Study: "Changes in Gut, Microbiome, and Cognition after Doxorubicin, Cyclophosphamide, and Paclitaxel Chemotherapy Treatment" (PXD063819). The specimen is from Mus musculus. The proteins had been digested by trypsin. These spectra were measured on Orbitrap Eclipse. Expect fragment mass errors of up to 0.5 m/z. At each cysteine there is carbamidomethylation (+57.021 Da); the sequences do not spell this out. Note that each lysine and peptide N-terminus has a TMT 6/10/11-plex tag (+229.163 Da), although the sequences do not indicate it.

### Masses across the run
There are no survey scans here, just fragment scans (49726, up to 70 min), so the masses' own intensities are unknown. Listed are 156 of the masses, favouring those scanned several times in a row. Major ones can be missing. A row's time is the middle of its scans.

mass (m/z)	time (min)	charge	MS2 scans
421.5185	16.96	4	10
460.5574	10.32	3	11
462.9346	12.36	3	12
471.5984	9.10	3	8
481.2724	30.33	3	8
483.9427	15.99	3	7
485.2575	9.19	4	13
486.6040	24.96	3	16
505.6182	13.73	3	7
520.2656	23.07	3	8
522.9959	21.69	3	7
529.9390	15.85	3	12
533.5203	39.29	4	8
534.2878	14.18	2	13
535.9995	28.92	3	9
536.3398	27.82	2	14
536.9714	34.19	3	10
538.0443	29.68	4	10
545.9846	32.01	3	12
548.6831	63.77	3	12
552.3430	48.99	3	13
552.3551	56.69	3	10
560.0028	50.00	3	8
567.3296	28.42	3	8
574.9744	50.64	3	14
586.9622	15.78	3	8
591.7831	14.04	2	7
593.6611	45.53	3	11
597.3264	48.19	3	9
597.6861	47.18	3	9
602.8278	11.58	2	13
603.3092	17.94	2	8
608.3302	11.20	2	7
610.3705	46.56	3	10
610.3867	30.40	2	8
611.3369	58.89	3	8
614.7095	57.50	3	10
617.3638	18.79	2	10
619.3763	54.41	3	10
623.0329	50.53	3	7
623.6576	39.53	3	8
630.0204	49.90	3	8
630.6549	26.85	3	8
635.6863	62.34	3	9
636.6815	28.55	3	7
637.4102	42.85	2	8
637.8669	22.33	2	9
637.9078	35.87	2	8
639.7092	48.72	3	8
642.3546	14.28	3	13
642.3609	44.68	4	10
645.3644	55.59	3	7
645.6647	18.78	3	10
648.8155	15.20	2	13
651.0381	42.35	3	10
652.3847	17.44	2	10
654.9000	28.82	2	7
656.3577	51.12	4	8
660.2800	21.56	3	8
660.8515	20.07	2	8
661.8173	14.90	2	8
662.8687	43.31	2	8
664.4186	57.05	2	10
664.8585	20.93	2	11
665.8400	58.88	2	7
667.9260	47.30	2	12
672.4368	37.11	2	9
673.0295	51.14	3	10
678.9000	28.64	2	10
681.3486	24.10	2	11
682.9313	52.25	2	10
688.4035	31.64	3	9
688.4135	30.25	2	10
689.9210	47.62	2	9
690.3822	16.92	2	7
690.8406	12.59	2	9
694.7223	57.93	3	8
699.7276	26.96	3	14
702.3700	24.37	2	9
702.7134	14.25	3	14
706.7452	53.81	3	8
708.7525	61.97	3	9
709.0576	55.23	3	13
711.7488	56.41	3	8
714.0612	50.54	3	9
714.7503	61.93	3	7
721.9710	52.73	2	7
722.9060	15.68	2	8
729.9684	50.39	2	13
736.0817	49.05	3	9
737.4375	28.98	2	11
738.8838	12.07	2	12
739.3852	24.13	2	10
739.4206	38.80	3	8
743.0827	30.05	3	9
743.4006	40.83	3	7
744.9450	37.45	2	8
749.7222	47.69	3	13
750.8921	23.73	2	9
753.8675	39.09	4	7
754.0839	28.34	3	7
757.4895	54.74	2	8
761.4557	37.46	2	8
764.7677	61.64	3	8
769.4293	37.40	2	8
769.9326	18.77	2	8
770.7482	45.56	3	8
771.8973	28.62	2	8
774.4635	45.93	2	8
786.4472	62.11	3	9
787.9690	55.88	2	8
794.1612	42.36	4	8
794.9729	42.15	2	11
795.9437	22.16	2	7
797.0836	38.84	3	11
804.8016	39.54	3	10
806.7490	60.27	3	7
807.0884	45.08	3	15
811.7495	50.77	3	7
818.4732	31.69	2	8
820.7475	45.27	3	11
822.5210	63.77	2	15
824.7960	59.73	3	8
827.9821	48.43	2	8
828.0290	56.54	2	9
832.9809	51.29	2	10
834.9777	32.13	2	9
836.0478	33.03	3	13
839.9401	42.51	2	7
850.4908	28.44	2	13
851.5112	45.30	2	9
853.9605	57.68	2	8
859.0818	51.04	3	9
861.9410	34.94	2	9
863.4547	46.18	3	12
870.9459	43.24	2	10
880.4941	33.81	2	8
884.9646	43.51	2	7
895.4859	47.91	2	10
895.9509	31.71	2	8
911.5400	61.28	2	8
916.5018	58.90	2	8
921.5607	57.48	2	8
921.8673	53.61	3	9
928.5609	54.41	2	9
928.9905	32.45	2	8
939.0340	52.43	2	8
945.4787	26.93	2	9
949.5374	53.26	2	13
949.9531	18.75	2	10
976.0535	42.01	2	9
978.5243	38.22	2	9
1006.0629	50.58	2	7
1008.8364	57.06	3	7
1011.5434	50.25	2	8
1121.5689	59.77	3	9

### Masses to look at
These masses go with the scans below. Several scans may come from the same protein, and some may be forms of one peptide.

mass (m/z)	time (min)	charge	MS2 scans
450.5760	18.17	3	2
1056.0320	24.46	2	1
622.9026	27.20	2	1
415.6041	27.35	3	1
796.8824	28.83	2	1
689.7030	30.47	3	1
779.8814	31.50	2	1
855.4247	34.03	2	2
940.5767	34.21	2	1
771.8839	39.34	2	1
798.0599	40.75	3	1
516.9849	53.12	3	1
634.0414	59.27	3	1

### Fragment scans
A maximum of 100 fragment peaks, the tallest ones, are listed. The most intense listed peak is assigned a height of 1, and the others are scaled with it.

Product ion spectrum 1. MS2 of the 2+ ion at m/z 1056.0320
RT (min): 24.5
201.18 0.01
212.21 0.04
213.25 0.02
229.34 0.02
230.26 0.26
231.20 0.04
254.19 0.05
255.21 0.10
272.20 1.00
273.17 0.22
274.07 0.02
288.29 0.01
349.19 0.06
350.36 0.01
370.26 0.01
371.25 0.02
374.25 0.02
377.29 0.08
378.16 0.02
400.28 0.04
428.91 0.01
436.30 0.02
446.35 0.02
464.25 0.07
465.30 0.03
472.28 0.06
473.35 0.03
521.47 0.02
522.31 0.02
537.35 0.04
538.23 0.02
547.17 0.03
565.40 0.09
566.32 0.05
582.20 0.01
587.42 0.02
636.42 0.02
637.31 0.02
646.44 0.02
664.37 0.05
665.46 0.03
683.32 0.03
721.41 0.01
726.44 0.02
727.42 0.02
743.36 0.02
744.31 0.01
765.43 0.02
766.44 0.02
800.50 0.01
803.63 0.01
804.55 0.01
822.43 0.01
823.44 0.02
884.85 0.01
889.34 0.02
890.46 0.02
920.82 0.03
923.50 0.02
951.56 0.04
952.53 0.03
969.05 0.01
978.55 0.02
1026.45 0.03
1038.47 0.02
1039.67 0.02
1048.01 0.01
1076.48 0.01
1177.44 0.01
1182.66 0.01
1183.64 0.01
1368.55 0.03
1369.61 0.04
Annotation: 272.20 (y2 +PR); 377.29 (b1 +F); 464.25 (b2 +S); 565.40 (b3 +T); 664.37 (b4 +V); 765.43 (b5 +T); 951.56 (b7 +GE); 1368.55 (b12); 254.19 (y2-H2O); 255.21 (y2-NH3); 349.19 (a1); 436.30 (a2); 636.42 (a4); 378.16 (b1 13C); 465.30 (b2 13C); 566.32 (b3 13C); 766.44 (b5 13C)
Top candidate: FSTVTGESGSADTVRDPR
Confidence in the match: 99%
Protein: Catalase (Cat, P24270)

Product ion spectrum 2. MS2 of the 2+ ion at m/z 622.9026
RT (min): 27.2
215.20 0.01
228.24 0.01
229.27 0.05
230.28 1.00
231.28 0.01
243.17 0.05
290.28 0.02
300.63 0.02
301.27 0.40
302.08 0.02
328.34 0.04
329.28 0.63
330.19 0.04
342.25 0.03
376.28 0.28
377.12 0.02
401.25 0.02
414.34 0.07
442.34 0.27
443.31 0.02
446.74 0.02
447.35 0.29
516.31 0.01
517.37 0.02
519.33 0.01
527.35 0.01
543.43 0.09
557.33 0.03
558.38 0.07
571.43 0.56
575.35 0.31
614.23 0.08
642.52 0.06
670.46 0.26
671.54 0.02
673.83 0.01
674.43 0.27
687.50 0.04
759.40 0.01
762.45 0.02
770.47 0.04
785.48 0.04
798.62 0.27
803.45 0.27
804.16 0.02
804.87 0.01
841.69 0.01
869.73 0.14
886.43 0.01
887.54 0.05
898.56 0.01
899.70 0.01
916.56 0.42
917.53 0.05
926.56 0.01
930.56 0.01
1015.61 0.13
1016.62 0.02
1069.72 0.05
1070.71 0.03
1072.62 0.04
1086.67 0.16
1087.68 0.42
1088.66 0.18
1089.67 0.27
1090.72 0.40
Annotation: 376.28 (y1 +K); 447.35 (y2 +A); 575.35 (y3 +Q); 674.43 (y4 +V); 803.45 (y5 +E); 916.56 (y6 +I); 329.28 (b1 +V); 442.34 (b2 +I); 571.43 (b3 +E); 670.46 (b4 +V); 798.62 (b5 +Q); 869.73 (b6 +A); 557.33 (y3-H2O); 558.38 (y3-NH3); 785.48 (y5-H2O); 301.27 (a1); 414.34 (a2); 543.43 (a3); 642.52 (a4); 770.47 (a5); 614.23 (parent-H2O²⁺); 377.12 (y1 13C); 443.31 (b2 13C); 671.54 (b4 13C); 917.53 (y6 13C)
Top candidate: VIEVQAK
Confidence in the match: 99%
Protein: Ester hydrolase C11orf54 homolog (Q91V76)

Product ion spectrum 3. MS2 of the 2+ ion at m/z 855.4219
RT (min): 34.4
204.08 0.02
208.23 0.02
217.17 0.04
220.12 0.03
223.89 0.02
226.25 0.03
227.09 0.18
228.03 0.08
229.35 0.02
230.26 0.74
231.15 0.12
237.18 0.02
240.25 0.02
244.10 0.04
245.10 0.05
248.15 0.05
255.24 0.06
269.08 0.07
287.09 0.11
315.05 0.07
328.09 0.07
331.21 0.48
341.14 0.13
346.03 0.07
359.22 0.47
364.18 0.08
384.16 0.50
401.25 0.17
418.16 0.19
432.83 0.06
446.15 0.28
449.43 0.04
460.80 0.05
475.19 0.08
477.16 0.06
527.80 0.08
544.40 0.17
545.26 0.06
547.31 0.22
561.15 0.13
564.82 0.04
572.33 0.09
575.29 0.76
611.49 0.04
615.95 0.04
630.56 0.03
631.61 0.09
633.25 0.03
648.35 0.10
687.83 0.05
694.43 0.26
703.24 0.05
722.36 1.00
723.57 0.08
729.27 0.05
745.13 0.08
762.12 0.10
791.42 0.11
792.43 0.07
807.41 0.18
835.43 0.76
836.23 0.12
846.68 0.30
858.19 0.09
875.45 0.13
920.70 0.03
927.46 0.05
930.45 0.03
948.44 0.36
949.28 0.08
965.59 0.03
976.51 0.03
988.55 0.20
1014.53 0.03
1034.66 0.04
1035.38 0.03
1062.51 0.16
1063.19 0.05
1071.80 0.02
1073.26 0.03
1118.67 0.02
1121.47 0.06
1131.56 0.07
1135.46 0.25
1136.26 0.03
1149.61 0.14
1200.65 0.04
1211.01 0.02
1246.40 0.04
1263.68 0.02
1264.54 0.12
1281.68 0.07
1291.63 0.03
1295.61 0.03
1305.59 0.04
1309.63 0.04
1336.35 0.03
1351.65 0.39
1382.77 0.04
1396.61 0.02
Annotation: 401.25 (y3 +PER); 561.15 (y4 +C); 648.35 (y5 +S); 875.45 (y7 +LN); 988.55 (y8 +L); 1135.46 (y9 +F); 1264.54 (y10 +E); 1351.65 (y11 +S); 359.22 (b1 +E); 446.15 (b2 +S); 575.29 (b3 +E); 722.36 (b4 +F); 835.43 (b5 +L); 948.44 (b6 +L); 1062.51 (b7 +N); 1149.61 (b8 +S); 1309.63 (b9 +C); 287.09 (y2-NH3); 384.16 (y3-NH3); 930.45 (b6-H2O); 1131.56 (b8-H2O); 1291.63 (b9-H2O); 331.21 (a1); 418.16 (a2); 547.31 (a3); 694.43 (a4); 807.41 (a5); 1281.68 (a9); 846.68 (parent-H2O²⁺); 949.28 (b6 13C); 1136.26 (y9 13C)
Top candidate: ESEFLLNSCPER
Confidence in the match: 99%
Protein: IgG receptor FcRn large subunit p51 (Fcgrt, Q61559)

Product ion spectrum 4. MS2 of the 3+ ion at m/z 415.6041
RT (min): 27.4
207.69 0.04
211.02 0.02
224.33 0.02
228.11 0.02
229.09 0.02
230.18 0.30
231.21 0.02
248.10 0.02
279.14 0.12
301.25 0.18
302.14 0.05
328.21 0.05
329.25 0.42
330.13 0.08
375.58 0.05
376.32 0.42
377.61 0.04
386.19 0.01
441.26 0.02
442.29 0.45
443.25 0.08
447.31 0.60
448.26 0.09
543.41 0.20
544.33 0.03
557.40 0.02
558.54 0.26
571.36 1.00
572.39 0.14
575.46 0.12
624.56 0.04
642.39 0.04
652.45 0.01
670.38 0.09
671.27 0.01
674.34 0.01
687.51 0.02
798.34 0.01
The same neutral mass as scan 2, at another charge and at about the same time. Shared peaks include scan 2's b1, b2, b3, b4, y1, y2 and y3.
Annotation: 376.32 (y1 +K); 447.31 (y2 +A); 575.46 (y3 +Q); 329.25 (b1 +V); 442.29 (b2 +I); 571.36 (b3 +E); 670.38 (b4 +V); 557.40 (y3-H2O); 301.25 (a1); 543.41 (a3); 443.25 (b2 13C); 448.26 (y2 13C); 572.39 (b3 13C); 671.27 (b4 13C)
Top candidate: VIEVQAK
Confidence in the match: 99%
Protein: Ester hydrolase C11orf54 homolog (Q91V76)

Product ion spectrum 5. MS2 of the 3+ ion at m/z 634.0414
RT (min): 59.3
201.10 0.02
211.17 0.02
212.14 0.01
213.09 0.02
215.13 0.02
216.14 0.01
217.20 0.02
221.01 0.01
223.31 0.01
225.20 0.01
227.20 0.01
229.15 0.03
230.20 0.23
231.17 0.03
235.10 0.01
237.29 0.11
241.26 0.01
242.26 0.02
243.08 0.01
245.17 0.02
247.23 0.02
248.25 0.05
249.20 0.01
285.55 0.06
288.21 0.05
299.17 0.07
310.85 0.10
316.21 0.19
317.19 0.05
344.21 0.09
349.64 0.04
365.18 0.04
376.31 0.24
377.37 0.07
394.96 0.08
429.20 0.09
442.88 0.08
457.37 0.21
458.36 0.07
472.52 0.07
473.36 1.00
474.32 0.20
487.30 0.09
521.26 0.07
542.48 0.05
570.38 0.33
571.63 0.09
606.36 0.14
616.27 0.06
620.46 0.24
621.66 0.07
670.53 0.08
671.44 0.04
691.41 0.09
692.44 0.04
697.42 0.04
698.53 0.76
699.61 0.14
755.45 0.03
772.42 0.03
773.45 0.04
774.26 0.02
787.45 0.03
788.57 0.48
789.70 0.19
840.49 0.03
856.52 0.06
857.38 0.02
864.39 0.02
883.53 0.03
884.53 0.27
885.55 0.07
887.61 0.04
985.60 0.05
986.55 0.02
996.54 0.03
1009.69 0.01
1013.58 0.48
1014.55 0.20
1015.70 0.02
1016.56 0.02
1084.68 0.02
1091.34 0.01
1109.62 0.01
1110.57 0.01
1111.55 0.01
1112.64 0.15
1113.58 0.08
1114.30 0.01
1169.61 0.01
Annotation: 376.31 (y1 +K); 473.36 (y2 +P); 237.29 (y2²⁺); 620.46 (y3 +F); 310.85 (y3²⁺); 691.41 (y4 +A); 788.57 (y5 +P); 394.96 (y5²⁺); 887.61 (y6 +V); 344.21 (b1 +N); 457.37 (b2 +I); 570.38 (b3 +L); 698.53 (b4 +Q); 884.53 (b5 +W); 442.88 (b5²⁺); 1013.58 (b6 +E); 1112.64 (b7 +V); 996.54 (b6-NH3); 316.21 (a1); 542.48 (a3); 856.52 (a5); 377.37 (y1 13C); 458.36 (b2 13C); 474.32 (y2 13C); 621.66 (y3 13C); 692.44 (y4 13C); 699.61 (b4 13C); 789.70 (y5 13C); 885.55 (b5 13C); 1014.55 (b6 13C); 1113.58 (b7 13C)
Top candidate: NILQWEVPAFPK
Confidence in the match: 99%
Protein: Interleukin-10 receptor subunit beta (Il10rb, Q61190)

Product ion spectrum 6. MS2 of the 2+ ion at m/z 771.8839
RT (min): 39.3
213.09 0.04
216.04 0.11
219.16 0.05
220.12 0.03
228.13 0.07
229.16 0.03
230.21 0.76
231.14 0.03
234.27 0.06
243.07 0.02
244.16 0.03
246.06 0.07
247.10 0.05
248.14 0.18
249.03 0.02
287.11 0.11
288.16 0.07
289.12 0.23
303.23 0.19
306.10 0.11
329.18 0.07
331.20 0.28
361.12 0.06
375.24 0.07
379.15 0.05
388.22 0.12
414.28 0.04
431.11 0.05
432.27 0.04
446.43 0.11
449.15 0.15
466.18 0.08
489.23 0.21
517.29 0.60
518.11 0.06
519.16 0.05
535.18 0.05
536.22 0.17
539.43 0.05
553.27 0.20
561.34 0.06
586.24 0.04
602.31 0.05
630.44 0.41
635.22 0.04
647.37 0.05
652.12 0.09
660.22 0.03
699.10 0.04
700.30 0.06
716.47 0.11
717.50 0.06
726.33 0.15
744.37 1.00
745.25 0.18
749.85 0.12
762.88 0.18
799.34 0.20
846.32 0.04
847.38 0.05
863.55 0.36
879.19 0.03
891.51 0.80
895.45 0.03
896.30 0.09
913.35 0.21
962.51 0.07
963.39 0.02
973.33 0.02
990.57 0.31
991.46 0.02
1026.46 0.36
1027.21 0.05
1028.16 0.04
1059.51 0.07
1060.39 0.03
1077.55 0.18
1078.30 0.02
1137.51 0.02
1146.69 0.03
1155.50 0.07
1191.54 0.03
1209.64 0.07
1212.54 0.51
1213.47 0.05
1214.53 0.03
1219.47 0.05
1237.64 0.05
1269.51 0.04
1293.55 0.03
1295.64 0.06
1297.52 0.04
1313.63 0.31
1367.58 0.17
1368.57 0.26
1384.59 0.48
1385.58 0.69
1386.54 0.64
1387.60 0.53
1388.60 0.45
Annotation: 306.10 (y2 +MR); 466.18 (y3 +C); 553.27 (y4 +S); 799.34 (y6 +FV); 913.35 (y7 +N); 1026.46 (y8 +L); 1155.50 (y9 +E); 1212.54 (y10 +G); 331.20 (b1 +T); 388.22 (b2 +G); 517.29 (b3 +E); 630.44 (b4 +L); 744.37 (b5 +N); 891.51 (b6 +F); 990.57 (b7 +V); 1077.55 (b8 +S); 1237.64 (b9 +C); 1368.57 (b10 +M); 289.12 (y2-NH3); 449.15 (y3-NH3); 535.18 (y4-H2O); 536.22 (y4-NH3); 635.22 (y5-NH3); 895.45 (y7-H2O); 896.30 (y7-NH3); 1137.51 (y9-H2O); 726.33 (b5-H2O); 1059.51 (b8-H2O); 303.23 (a1); 489.23 (a3); 602.31 (a4); 962.51 (a7); 1209.64 (a9); 762.88 (parent-H2O²⁺); 518.11 (b3 13C); 745.25 (b5 13C); 991.46 (b7 13C); 1060.39 (b8-H2O 13C); 1213.47 (y10 13C)
Top candidate: TGELNFVSCMR
Confidence in the match: 99%
Protein: Ester hydrolase C11orf54 homolog (Q91V76)

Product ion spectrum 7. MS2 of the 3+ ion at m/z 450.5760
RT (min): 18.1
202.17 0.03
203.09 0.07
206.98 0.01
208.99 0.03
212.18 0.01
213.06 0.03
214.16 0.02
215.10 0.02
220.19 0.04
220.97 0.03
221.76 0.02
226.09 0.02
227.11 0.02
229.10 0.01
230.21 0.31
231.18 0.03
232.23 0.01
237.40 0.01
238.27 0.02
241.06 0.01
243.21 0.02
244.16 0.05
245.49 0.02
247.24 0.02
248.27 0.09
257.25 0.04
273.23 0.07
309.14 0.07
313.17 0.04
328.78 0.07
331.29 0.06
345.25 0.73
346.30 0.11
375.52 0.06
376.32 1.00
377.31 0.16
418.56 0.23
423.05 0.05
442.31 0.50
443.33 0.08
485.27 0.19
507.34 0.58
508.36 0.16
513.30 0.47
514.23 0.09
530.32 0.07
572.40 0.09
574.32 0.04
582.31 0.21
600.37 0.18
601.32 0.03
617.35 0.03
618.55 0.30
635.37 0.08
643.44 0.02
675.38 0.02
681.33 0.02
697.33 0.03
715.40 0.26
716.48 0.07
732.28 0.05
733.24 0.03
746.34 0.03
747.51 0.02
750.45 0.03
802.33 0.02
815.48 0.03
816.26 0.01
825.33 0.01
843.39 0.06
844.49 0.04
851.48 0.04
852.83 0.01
Annotation: 376.32 (y1 +K); 507.34 (y2 +M); 635.37 (y3 +Q); 750.45 (y4 +D); 345.25 (b1 +D); 442.31 (b2 +P); 513.30 (b3 +A); 600.37 (b4 +S); 715.40 (b5 +D); 843.39 (b6 +Q); 582.31 (b4-H2O); 697.33 (b5-H2O); 485.27 (a3); 572.40 (a4); 377.31 (y1 13C); 443.33 (b2 13C); 508.36 (y2 13C); 514.23 (b3 13C); 601.32 (b4 13C); 716.48 (b5 13C); 844.49 (b6 13C)
Top candidate: DPASDQMK
Confidence in the match: 99%
Protein: Catalase (Cat, P24270)

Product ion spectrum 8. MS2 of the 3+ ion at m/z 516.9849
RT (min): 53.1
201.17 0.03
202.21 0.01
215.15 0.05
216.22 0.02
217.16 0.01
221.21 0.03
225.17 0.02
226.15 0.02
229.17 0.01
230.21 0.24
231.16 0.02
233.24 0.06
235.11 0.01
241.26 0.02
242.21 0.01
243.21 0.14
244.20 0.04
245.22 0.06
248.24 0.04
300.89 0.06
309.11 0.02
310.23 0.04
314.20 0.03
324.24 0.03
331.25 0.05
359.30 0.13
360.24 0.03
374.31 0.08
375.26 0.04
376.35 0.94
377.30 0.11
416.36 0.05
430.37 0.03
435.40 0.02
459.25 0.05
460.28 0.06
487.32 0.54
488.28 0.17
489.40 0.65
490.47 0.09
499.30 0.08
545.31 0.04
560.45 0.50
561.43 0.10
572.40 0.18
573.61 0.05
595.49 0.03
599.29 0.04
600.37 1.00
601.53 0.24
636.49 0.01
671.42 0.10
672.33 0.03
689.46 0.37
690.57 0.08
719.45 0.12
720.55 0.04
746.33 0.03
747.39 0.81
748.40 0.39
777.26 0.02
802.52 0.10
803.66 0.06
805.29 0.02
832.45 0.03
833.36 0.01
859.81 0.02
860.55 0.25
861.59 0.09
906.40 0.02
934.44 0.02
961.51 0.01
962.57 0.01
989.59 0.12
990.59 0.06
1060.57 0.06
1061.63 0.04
Annotation: 376.35 (y1 +K); 489.40 (y2 +L); 245.22 (y2²⁺); 560.45 (y3 +A); 689.46 (y4 +E); 802.52 (y5 +L); 359.30 (b1 +E); 487.32 (b2 +Q); 600.37 (b3 +L); 747.39 (b4 +F); 374.31 (b4²⁺); 860.55 (b5 +L); 989.59 (b6 +E); 1060.57 (b7 +A); 671.42 (y4-H2O); 331.25 (a1); 459.25 (a2); 572.40 (a3); 719.45 (a4); 360.24 (b1 13C); 377.30 (y1 13C); 488.28 (b2 13C); 490.47 (y2 13C); 561.43 (y3 13C); 601.53 (b3 13C); 672.33 (y4-H2O 13C); 690.57 (y4 13C); 748.40 (b4 13C); 803.66 (y5 13C); 861.59 (b5 13C); 990.59 (b6 13C); 1061.63 (b7 13C)
Top candidate: EQLFLEALK
Confidence in the match: 99%
Protein: IgG receptor FcRn large subunit p51 (Fcgrt, Q61559)

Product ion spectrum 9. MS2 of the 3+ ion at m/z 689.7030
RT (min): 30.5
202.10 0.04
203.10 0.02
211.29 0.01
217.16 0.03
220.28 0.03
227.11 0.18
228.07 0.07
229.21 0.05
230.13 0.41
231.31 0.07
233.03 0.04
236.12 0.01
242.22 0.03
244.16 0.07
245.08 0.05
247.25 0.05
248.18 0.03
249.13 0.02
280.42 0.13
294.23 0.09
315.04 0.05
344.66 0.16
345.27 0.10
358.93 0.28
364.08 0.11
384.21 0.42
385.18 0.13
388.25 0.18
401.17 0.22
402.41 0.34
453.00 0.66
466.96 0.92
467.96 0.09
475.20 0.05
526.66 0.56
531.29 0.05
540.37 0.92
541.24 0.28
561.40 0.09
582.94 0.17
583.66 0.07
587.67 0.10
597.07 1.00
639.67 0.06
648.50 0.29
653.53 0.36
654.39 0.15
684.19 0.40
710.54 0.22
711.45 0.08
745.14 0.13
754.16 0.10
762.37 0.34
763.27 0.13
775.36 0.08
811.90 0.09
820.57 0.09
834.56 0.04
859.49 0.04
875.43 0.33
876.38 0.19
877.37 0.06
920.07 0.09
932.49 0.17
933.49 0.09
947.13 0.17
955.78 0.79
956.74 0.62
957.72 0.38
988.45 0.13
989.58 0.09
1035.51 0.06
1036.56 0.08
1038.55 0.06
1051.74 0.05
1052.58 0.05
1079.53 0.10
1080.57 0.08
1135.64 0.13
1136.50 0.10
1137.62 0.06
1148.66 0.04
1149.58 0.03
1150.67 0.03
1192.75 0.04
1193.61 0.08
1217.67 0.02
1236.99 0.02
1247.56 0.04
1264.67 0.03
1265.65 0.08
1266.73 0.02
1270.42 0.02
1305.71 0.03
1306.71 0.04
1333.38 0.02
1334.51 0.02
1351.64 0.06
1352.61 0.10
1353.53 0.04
Compared with scan 3, the neutral mass is about 357.26 Da heavier. Shared peaks include that scan's y3, y4, y5, y7, y8, y9, y10 and y11. Moved by the same mass: that scan's b3 to 932.49 (b4 here), b4 to 1079.53 (b5 here), b5 to 1192.75 (b6 here), b6 to 1305.71 (b7 here).
Annotation: 401.17 (y3 +PER); 561.40 (y4 +C); 648.50 (y5 +S); 762.37 (y6 +N); 875.43 (y7 +L); 988.45 (y8 +L); 1135.64 (y9 +F); 1264.67 (y10 +E); 1351.64 (y11 +S); 294.23 (b1²⁺ +K); 358.93 (b2²⁺ +E); 402.41 (b3²⁺ +S); 932.49 (b4 +E); 466.96 (b4²⁺); 1079.53 (b5 +F); 540.37 (b5²⁺); 1192.75 (b6 +L); 597.07 (b6²⁺); 1305.71 (b7 +L); 653.53 (b7²⁺); 710.54 (b8²⁺ +N); 754.16 (b9²⁺ +S); 947.13 (b12²⁺ +CPE); 384.21 (y3-NH3); 1247.56 (y10-NH3); 745.14 (b9-H2O²⁺); 385.18 (y3-NH3 13C); 763.27 (y6 13C); 876.38 (y7 13C); 933.49 (b4 13C); 989.58 (y8 13C); 1080.57 (b5 13C); 1136.50 (y9 13C)
Top candidate: KESEFLLNSCPER
Confidence in the match: 99%
Protein: IgG receptor FcRn large subunit p51 (Fcgrt, Q61559)

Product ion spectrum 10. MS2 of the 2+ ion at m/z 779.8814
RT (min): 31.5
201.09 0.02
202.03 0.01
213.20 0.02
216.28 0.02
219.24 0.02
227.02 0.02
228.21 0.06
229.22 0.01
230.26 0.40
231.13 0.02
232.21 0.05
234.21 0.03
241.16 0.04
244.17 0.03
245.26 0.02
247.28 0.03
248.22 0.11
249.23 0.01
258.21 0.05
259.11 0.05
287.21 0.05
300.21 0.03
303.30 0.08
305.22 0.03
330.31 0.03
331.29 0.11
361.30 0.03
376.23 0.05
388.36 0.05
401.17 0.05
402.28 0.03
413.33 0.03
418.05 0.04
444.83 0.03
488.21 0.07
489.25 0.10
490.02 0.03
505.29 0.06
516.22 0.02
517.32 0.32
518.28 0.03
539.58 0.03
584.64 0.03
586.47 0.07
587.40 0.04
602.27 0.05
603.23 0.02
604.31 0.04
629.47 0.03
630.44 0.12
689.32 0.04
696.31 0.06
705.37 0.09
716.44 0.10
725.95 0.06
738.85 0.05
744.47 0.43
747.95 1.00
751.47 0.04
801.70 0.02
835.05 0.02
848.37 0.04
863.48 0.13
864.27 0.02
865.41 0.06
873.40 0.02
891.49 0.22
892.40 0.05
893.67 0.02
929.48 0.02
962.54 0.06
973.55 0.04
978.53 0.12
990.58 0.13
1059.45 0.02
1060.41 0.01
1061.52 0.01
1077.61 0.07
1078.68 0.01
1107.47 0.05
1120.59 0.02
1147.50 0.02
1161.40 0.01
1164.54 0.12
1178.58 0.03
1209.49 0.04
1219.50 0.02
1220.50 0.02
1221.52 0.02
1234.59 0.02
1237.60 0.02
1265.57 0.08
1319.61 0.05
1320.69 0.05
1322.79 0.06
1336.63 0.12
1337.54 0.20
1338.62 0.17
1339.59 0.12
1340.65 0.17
Against scan 6, the neutral mass is about 15.99 Da heavier. The peaks in common include scan 6's b2, b3, b4, b5, b6, b7, b8 and b9.
Annotation: 331.29 (b1 +T); 388.36 (b2 +G); 517.32 (b3 +E); 630.44 (b4 +L); 744.47 (b5 +N); 891.49 (b6 +F); 990.58 (b7 +V); 1077.61 (b8 +S); 1237.60 (b9 +C); 305.22 (y2-NH3); 973.55 (b7-NH3); 303.30 (a1); 489.25 (a3); 716.44 (a5); 863.48 (a6); 962.54 (a7); 518.28 (b3 13C); 892.40 (b6 13C); 1078.68 (b8 13C)
Top candidate: TGELNFVSCM(+15.99)R
Confidence in the match: 99%
Protein: Ester hydrolase C11orf54 homolog (Q91V76)

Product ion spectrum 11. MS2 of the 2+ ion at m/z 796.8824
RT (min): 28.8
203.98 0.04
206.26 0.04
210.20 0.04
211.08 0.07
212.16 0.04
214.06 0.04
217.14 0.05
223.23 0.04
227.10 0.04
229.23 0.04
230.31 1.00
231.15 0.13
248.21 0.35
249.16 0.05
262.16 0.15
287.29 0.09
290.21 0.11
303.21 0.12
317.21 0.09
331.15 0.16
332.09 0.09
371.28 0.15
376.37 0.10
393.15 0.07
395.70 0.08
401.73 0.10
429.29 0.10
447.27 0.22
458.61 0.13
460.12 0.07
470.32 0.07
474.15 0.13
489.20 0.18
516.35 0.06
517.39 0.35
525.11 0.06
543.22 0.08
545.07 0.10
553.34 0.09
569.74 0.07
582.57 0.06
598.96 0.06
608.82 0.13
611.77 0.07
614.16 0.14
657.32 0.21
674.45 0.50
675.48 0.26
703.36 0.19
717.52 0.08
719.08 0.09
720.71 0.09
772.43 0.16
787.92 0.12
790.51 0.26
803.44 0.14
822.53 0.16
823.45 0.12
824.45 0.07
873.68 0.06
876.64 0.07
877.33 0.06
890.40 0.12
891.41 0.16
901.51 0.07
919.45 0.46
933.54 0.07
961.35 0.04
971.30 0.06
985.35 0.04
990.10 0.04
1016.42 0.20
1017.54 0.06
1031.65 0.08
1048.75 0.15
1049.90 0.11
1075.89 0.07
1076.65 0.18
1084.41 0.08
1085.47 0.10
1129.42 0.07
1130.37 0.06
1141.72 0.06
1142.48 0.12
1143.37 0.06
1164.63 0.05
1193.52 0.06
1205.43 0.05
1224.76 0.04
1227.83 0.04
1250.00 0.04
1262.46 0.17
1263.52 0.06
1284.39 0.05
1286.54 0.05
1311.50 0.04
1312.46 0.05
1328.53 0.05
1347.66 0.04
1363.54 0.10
Annotation: 674.45 (y5); 803.44 (y6 +E); 890.40 (y7 +S); 1076.65 (y8 +W); 1205.43 (y9 +E); 1262.46 (y10 +G); 331.15 (b1 +T); 517.39 (b3 +GE); 703.36 (b4 +W); 790.51 (b5 +S); 919.45 (b6 +E); 1016.42 (b7 +P); 447.27 (y3-NH3); 657.32 (y5-NH3); 772.43 (b5-H2O); 901.51 (b6-H2O); 303.21 (a1); 489.20 (a3); 787.92 (parent-H2O²⁺); 1017.54 (b7 13C); 1263.52 (y10 13C)
Top candidate: TGEWSEPICER
Confidence in the match: 99%
Protein: Interleukin-10 receptor subunit beta (Il10rb, Q61190)

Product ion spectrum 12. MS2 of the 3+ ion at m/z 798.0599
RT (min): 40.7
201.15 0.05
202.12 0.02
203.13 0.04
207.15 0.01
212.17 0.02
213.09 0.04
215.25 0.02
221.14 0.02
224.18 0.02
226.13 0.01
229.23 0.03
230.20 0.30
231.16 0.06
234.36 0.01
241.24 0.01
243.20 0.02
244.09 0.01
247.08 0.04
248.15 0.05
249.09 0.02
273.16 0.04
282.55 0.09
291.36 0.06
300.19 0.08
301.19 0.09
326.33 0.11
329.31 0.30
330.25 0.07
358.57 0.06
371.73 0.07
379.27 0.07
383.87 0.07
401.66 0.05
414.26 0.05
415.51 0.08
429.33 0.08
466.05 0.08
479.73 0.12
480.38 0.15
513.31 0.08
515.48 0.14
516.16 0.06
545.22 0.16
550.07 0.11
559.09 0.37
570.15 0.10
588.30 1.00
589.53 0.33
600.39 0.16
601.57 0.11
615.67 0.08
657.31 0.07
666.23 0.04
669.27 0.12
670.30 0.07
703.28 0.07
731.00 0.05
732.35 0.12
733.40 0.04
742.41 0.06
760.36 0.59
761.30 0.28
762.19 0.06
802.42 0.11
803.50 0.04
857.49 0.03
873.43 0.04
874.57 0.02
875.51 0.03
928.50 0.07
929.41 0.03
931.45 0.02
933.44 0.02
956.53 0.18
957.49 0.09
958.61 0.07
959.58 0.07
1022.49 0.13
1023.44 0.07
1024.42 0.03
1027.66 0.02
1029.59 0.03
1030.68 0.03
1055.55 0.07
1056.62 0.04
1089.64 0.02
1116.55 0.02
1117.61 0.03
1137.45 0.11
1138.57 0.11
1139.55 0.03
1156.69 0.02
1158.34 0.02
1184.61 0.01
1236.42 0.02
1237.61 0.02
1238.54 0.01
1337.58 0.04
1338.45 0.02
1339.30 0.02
Annotation: 588.30 (y6); 703.28 (y7 +D); 802.42 (y8 +V); 1022.49 (y10 +GY); 1137.45 (y11 +D); 1337.58 (y13 +TV); 669.27 (y13²⁺); 329.31 (b1 +V); 513.31 (b3 +PS); 600.39 (b4 +S); 760.36 (b5 +C); 857.49 (b6 +P); 956.53 (b7 +V); 1055.55 (b8 +V); 1156.69 (b9 +T); 273.16 (y2-NH3); 742.41 (b5-H2O); 732.35 (a5); 928.50 (a7); 761.30 (b5 13C); 803.50 (y8 13C); 957.49 (b7 13C); 1023.44 (y10 13C); 1056.62 (b8 13C); 1338.45 (y13 13C)
Top candidate: VPSSCPVVTVDGYVDPSGGDR
Confidence in the match: 99%
Protein: Mothers against decapentaplegic homolog 4 (Smad4, P97471)

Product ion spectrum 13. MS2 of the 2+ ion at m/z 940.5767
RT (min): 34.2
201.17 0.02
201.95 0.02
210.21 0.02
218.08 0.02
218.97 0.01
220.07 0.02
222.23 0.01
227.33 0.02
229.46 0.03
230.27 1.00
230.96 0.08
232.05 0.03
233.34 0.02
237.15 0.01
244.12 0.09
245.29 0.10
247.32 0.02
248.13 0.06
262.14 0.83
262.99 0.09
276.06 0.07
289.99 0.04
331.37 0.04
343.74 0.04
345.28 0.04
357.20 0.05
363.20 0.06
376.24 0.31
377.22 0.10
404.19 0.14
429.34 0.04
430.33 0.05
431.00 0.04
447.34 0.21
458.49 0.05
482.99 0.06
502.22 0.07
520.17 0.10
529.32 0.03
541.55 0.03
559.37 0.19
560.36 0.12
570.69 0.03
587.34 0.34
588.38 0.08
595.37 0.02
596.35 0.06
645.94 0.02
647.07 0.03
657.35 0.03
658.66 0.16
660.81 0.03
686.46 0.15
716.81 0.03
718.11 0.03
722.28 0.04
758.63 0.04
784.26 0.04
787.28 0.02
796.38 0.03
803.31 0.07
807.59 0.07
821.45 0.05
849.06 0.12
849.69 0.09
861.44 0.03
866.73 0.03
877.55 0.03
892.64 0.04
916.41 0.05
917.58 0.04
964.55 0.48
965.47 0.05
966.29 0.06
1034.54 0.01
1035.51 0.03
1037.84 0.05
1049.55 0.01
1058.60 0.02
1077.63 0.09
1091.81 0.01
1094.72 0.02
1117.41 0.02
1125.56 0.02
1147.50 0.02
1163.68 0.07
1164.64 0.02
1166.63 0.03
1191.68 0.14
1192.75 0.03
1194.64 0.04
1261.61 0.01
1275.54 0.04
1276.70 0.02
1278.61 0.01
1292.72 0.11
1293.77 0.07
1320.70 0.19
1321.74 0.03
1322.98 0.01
Annotation: 376.24 (y1 +K); 447.34 (y2 +A); 560.36 (y3 +I); 1194.64 (y8); 587.34 (b1 +K); 686.46 (b2 +V); 849.69 (b3 +Y); 964.55 (b4 +D); 1077.63 (b5 +L); 1191.68 (b6 +N); 1320.70 (b7 +E); 429.34 (y2-H2O); 430.33 (y2-NH3); 559.37 (a1); 821.45 (a3); 1163.68 (a6); 1292.72 (a7); 377.22 (y1 13C); 588.38 (b1 13C); 965.47 (b4 13C); 1192.75 (b6 13C); 1321.74 (b7 13C)
Top candidate: KVYDLNEIAK
Confidence in the match: 99%
Protein: Ester hydrolase C11orf54 homolog (Q91V76)

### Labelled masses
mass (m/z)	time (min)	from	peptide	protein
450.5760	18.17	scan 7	DPASDQMK	Cat
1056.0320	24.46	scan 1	FSTVTGESGSADTVRDPR	Cat
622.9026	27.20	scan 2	VIEVQAK	Ester hydrolase C11orf54 homolog (Q91V76)
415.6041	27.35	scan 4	VIEVQAK	Ester hydrolase C11orf54 homolog (Q91V76)
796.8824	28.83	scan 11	TGEWSEPICER	Il10rb
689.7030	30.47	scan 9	KESEFLLNSCPER	Fcgrt
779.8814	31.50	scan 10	TGELNFVSCM(+15.99)R	Ester hydrolase C11orf54 homolog (Q91V76)
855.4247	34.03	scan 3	ESEFLLNSCPER	Fcgrt
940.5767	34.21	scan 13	KVYDLNEIAK	Ester hydrolase C11orf54 homolog (Q91V76)
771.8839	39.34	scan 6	TGELNFVSCMR	Ester hydrolase C11orf54 homolog (Q91V76)
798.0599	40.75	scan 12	VPSSCPVVTVDGYVDPSGGDR	Smad4
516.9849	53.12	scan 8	EQLFLEALK	Fcgrt
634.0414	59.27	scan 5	NILQWEVPAFPK	Il10rb

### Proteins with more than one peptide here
- Scans 1 and 7: 2 peptides of Catalase (Cat, P24270). These scans cover residues 6-13 and 113-130 of its 527 residues.
- Scans 2, 4, 6, 10 and 13: 3 peptides of Ester hydrolase C11orf54 homolog (Q91V76). These scans cover residues 76-85, 170-176 and 179-189 of its 315 residues.
- Scans 3, 8 and 9: 3 peptides of IgG receptor FcRn large subunit p51 (Fcgrt, Q61559). These scans cover residues 93-101 and 173-185 of its 365 residues.
- Scans 5 and 11: 2 peptides of Interleukin-10 receptor subunit beta (Il10rb, Q61190). These scans cover residues 36-47 and 201-211 of its 349 residues.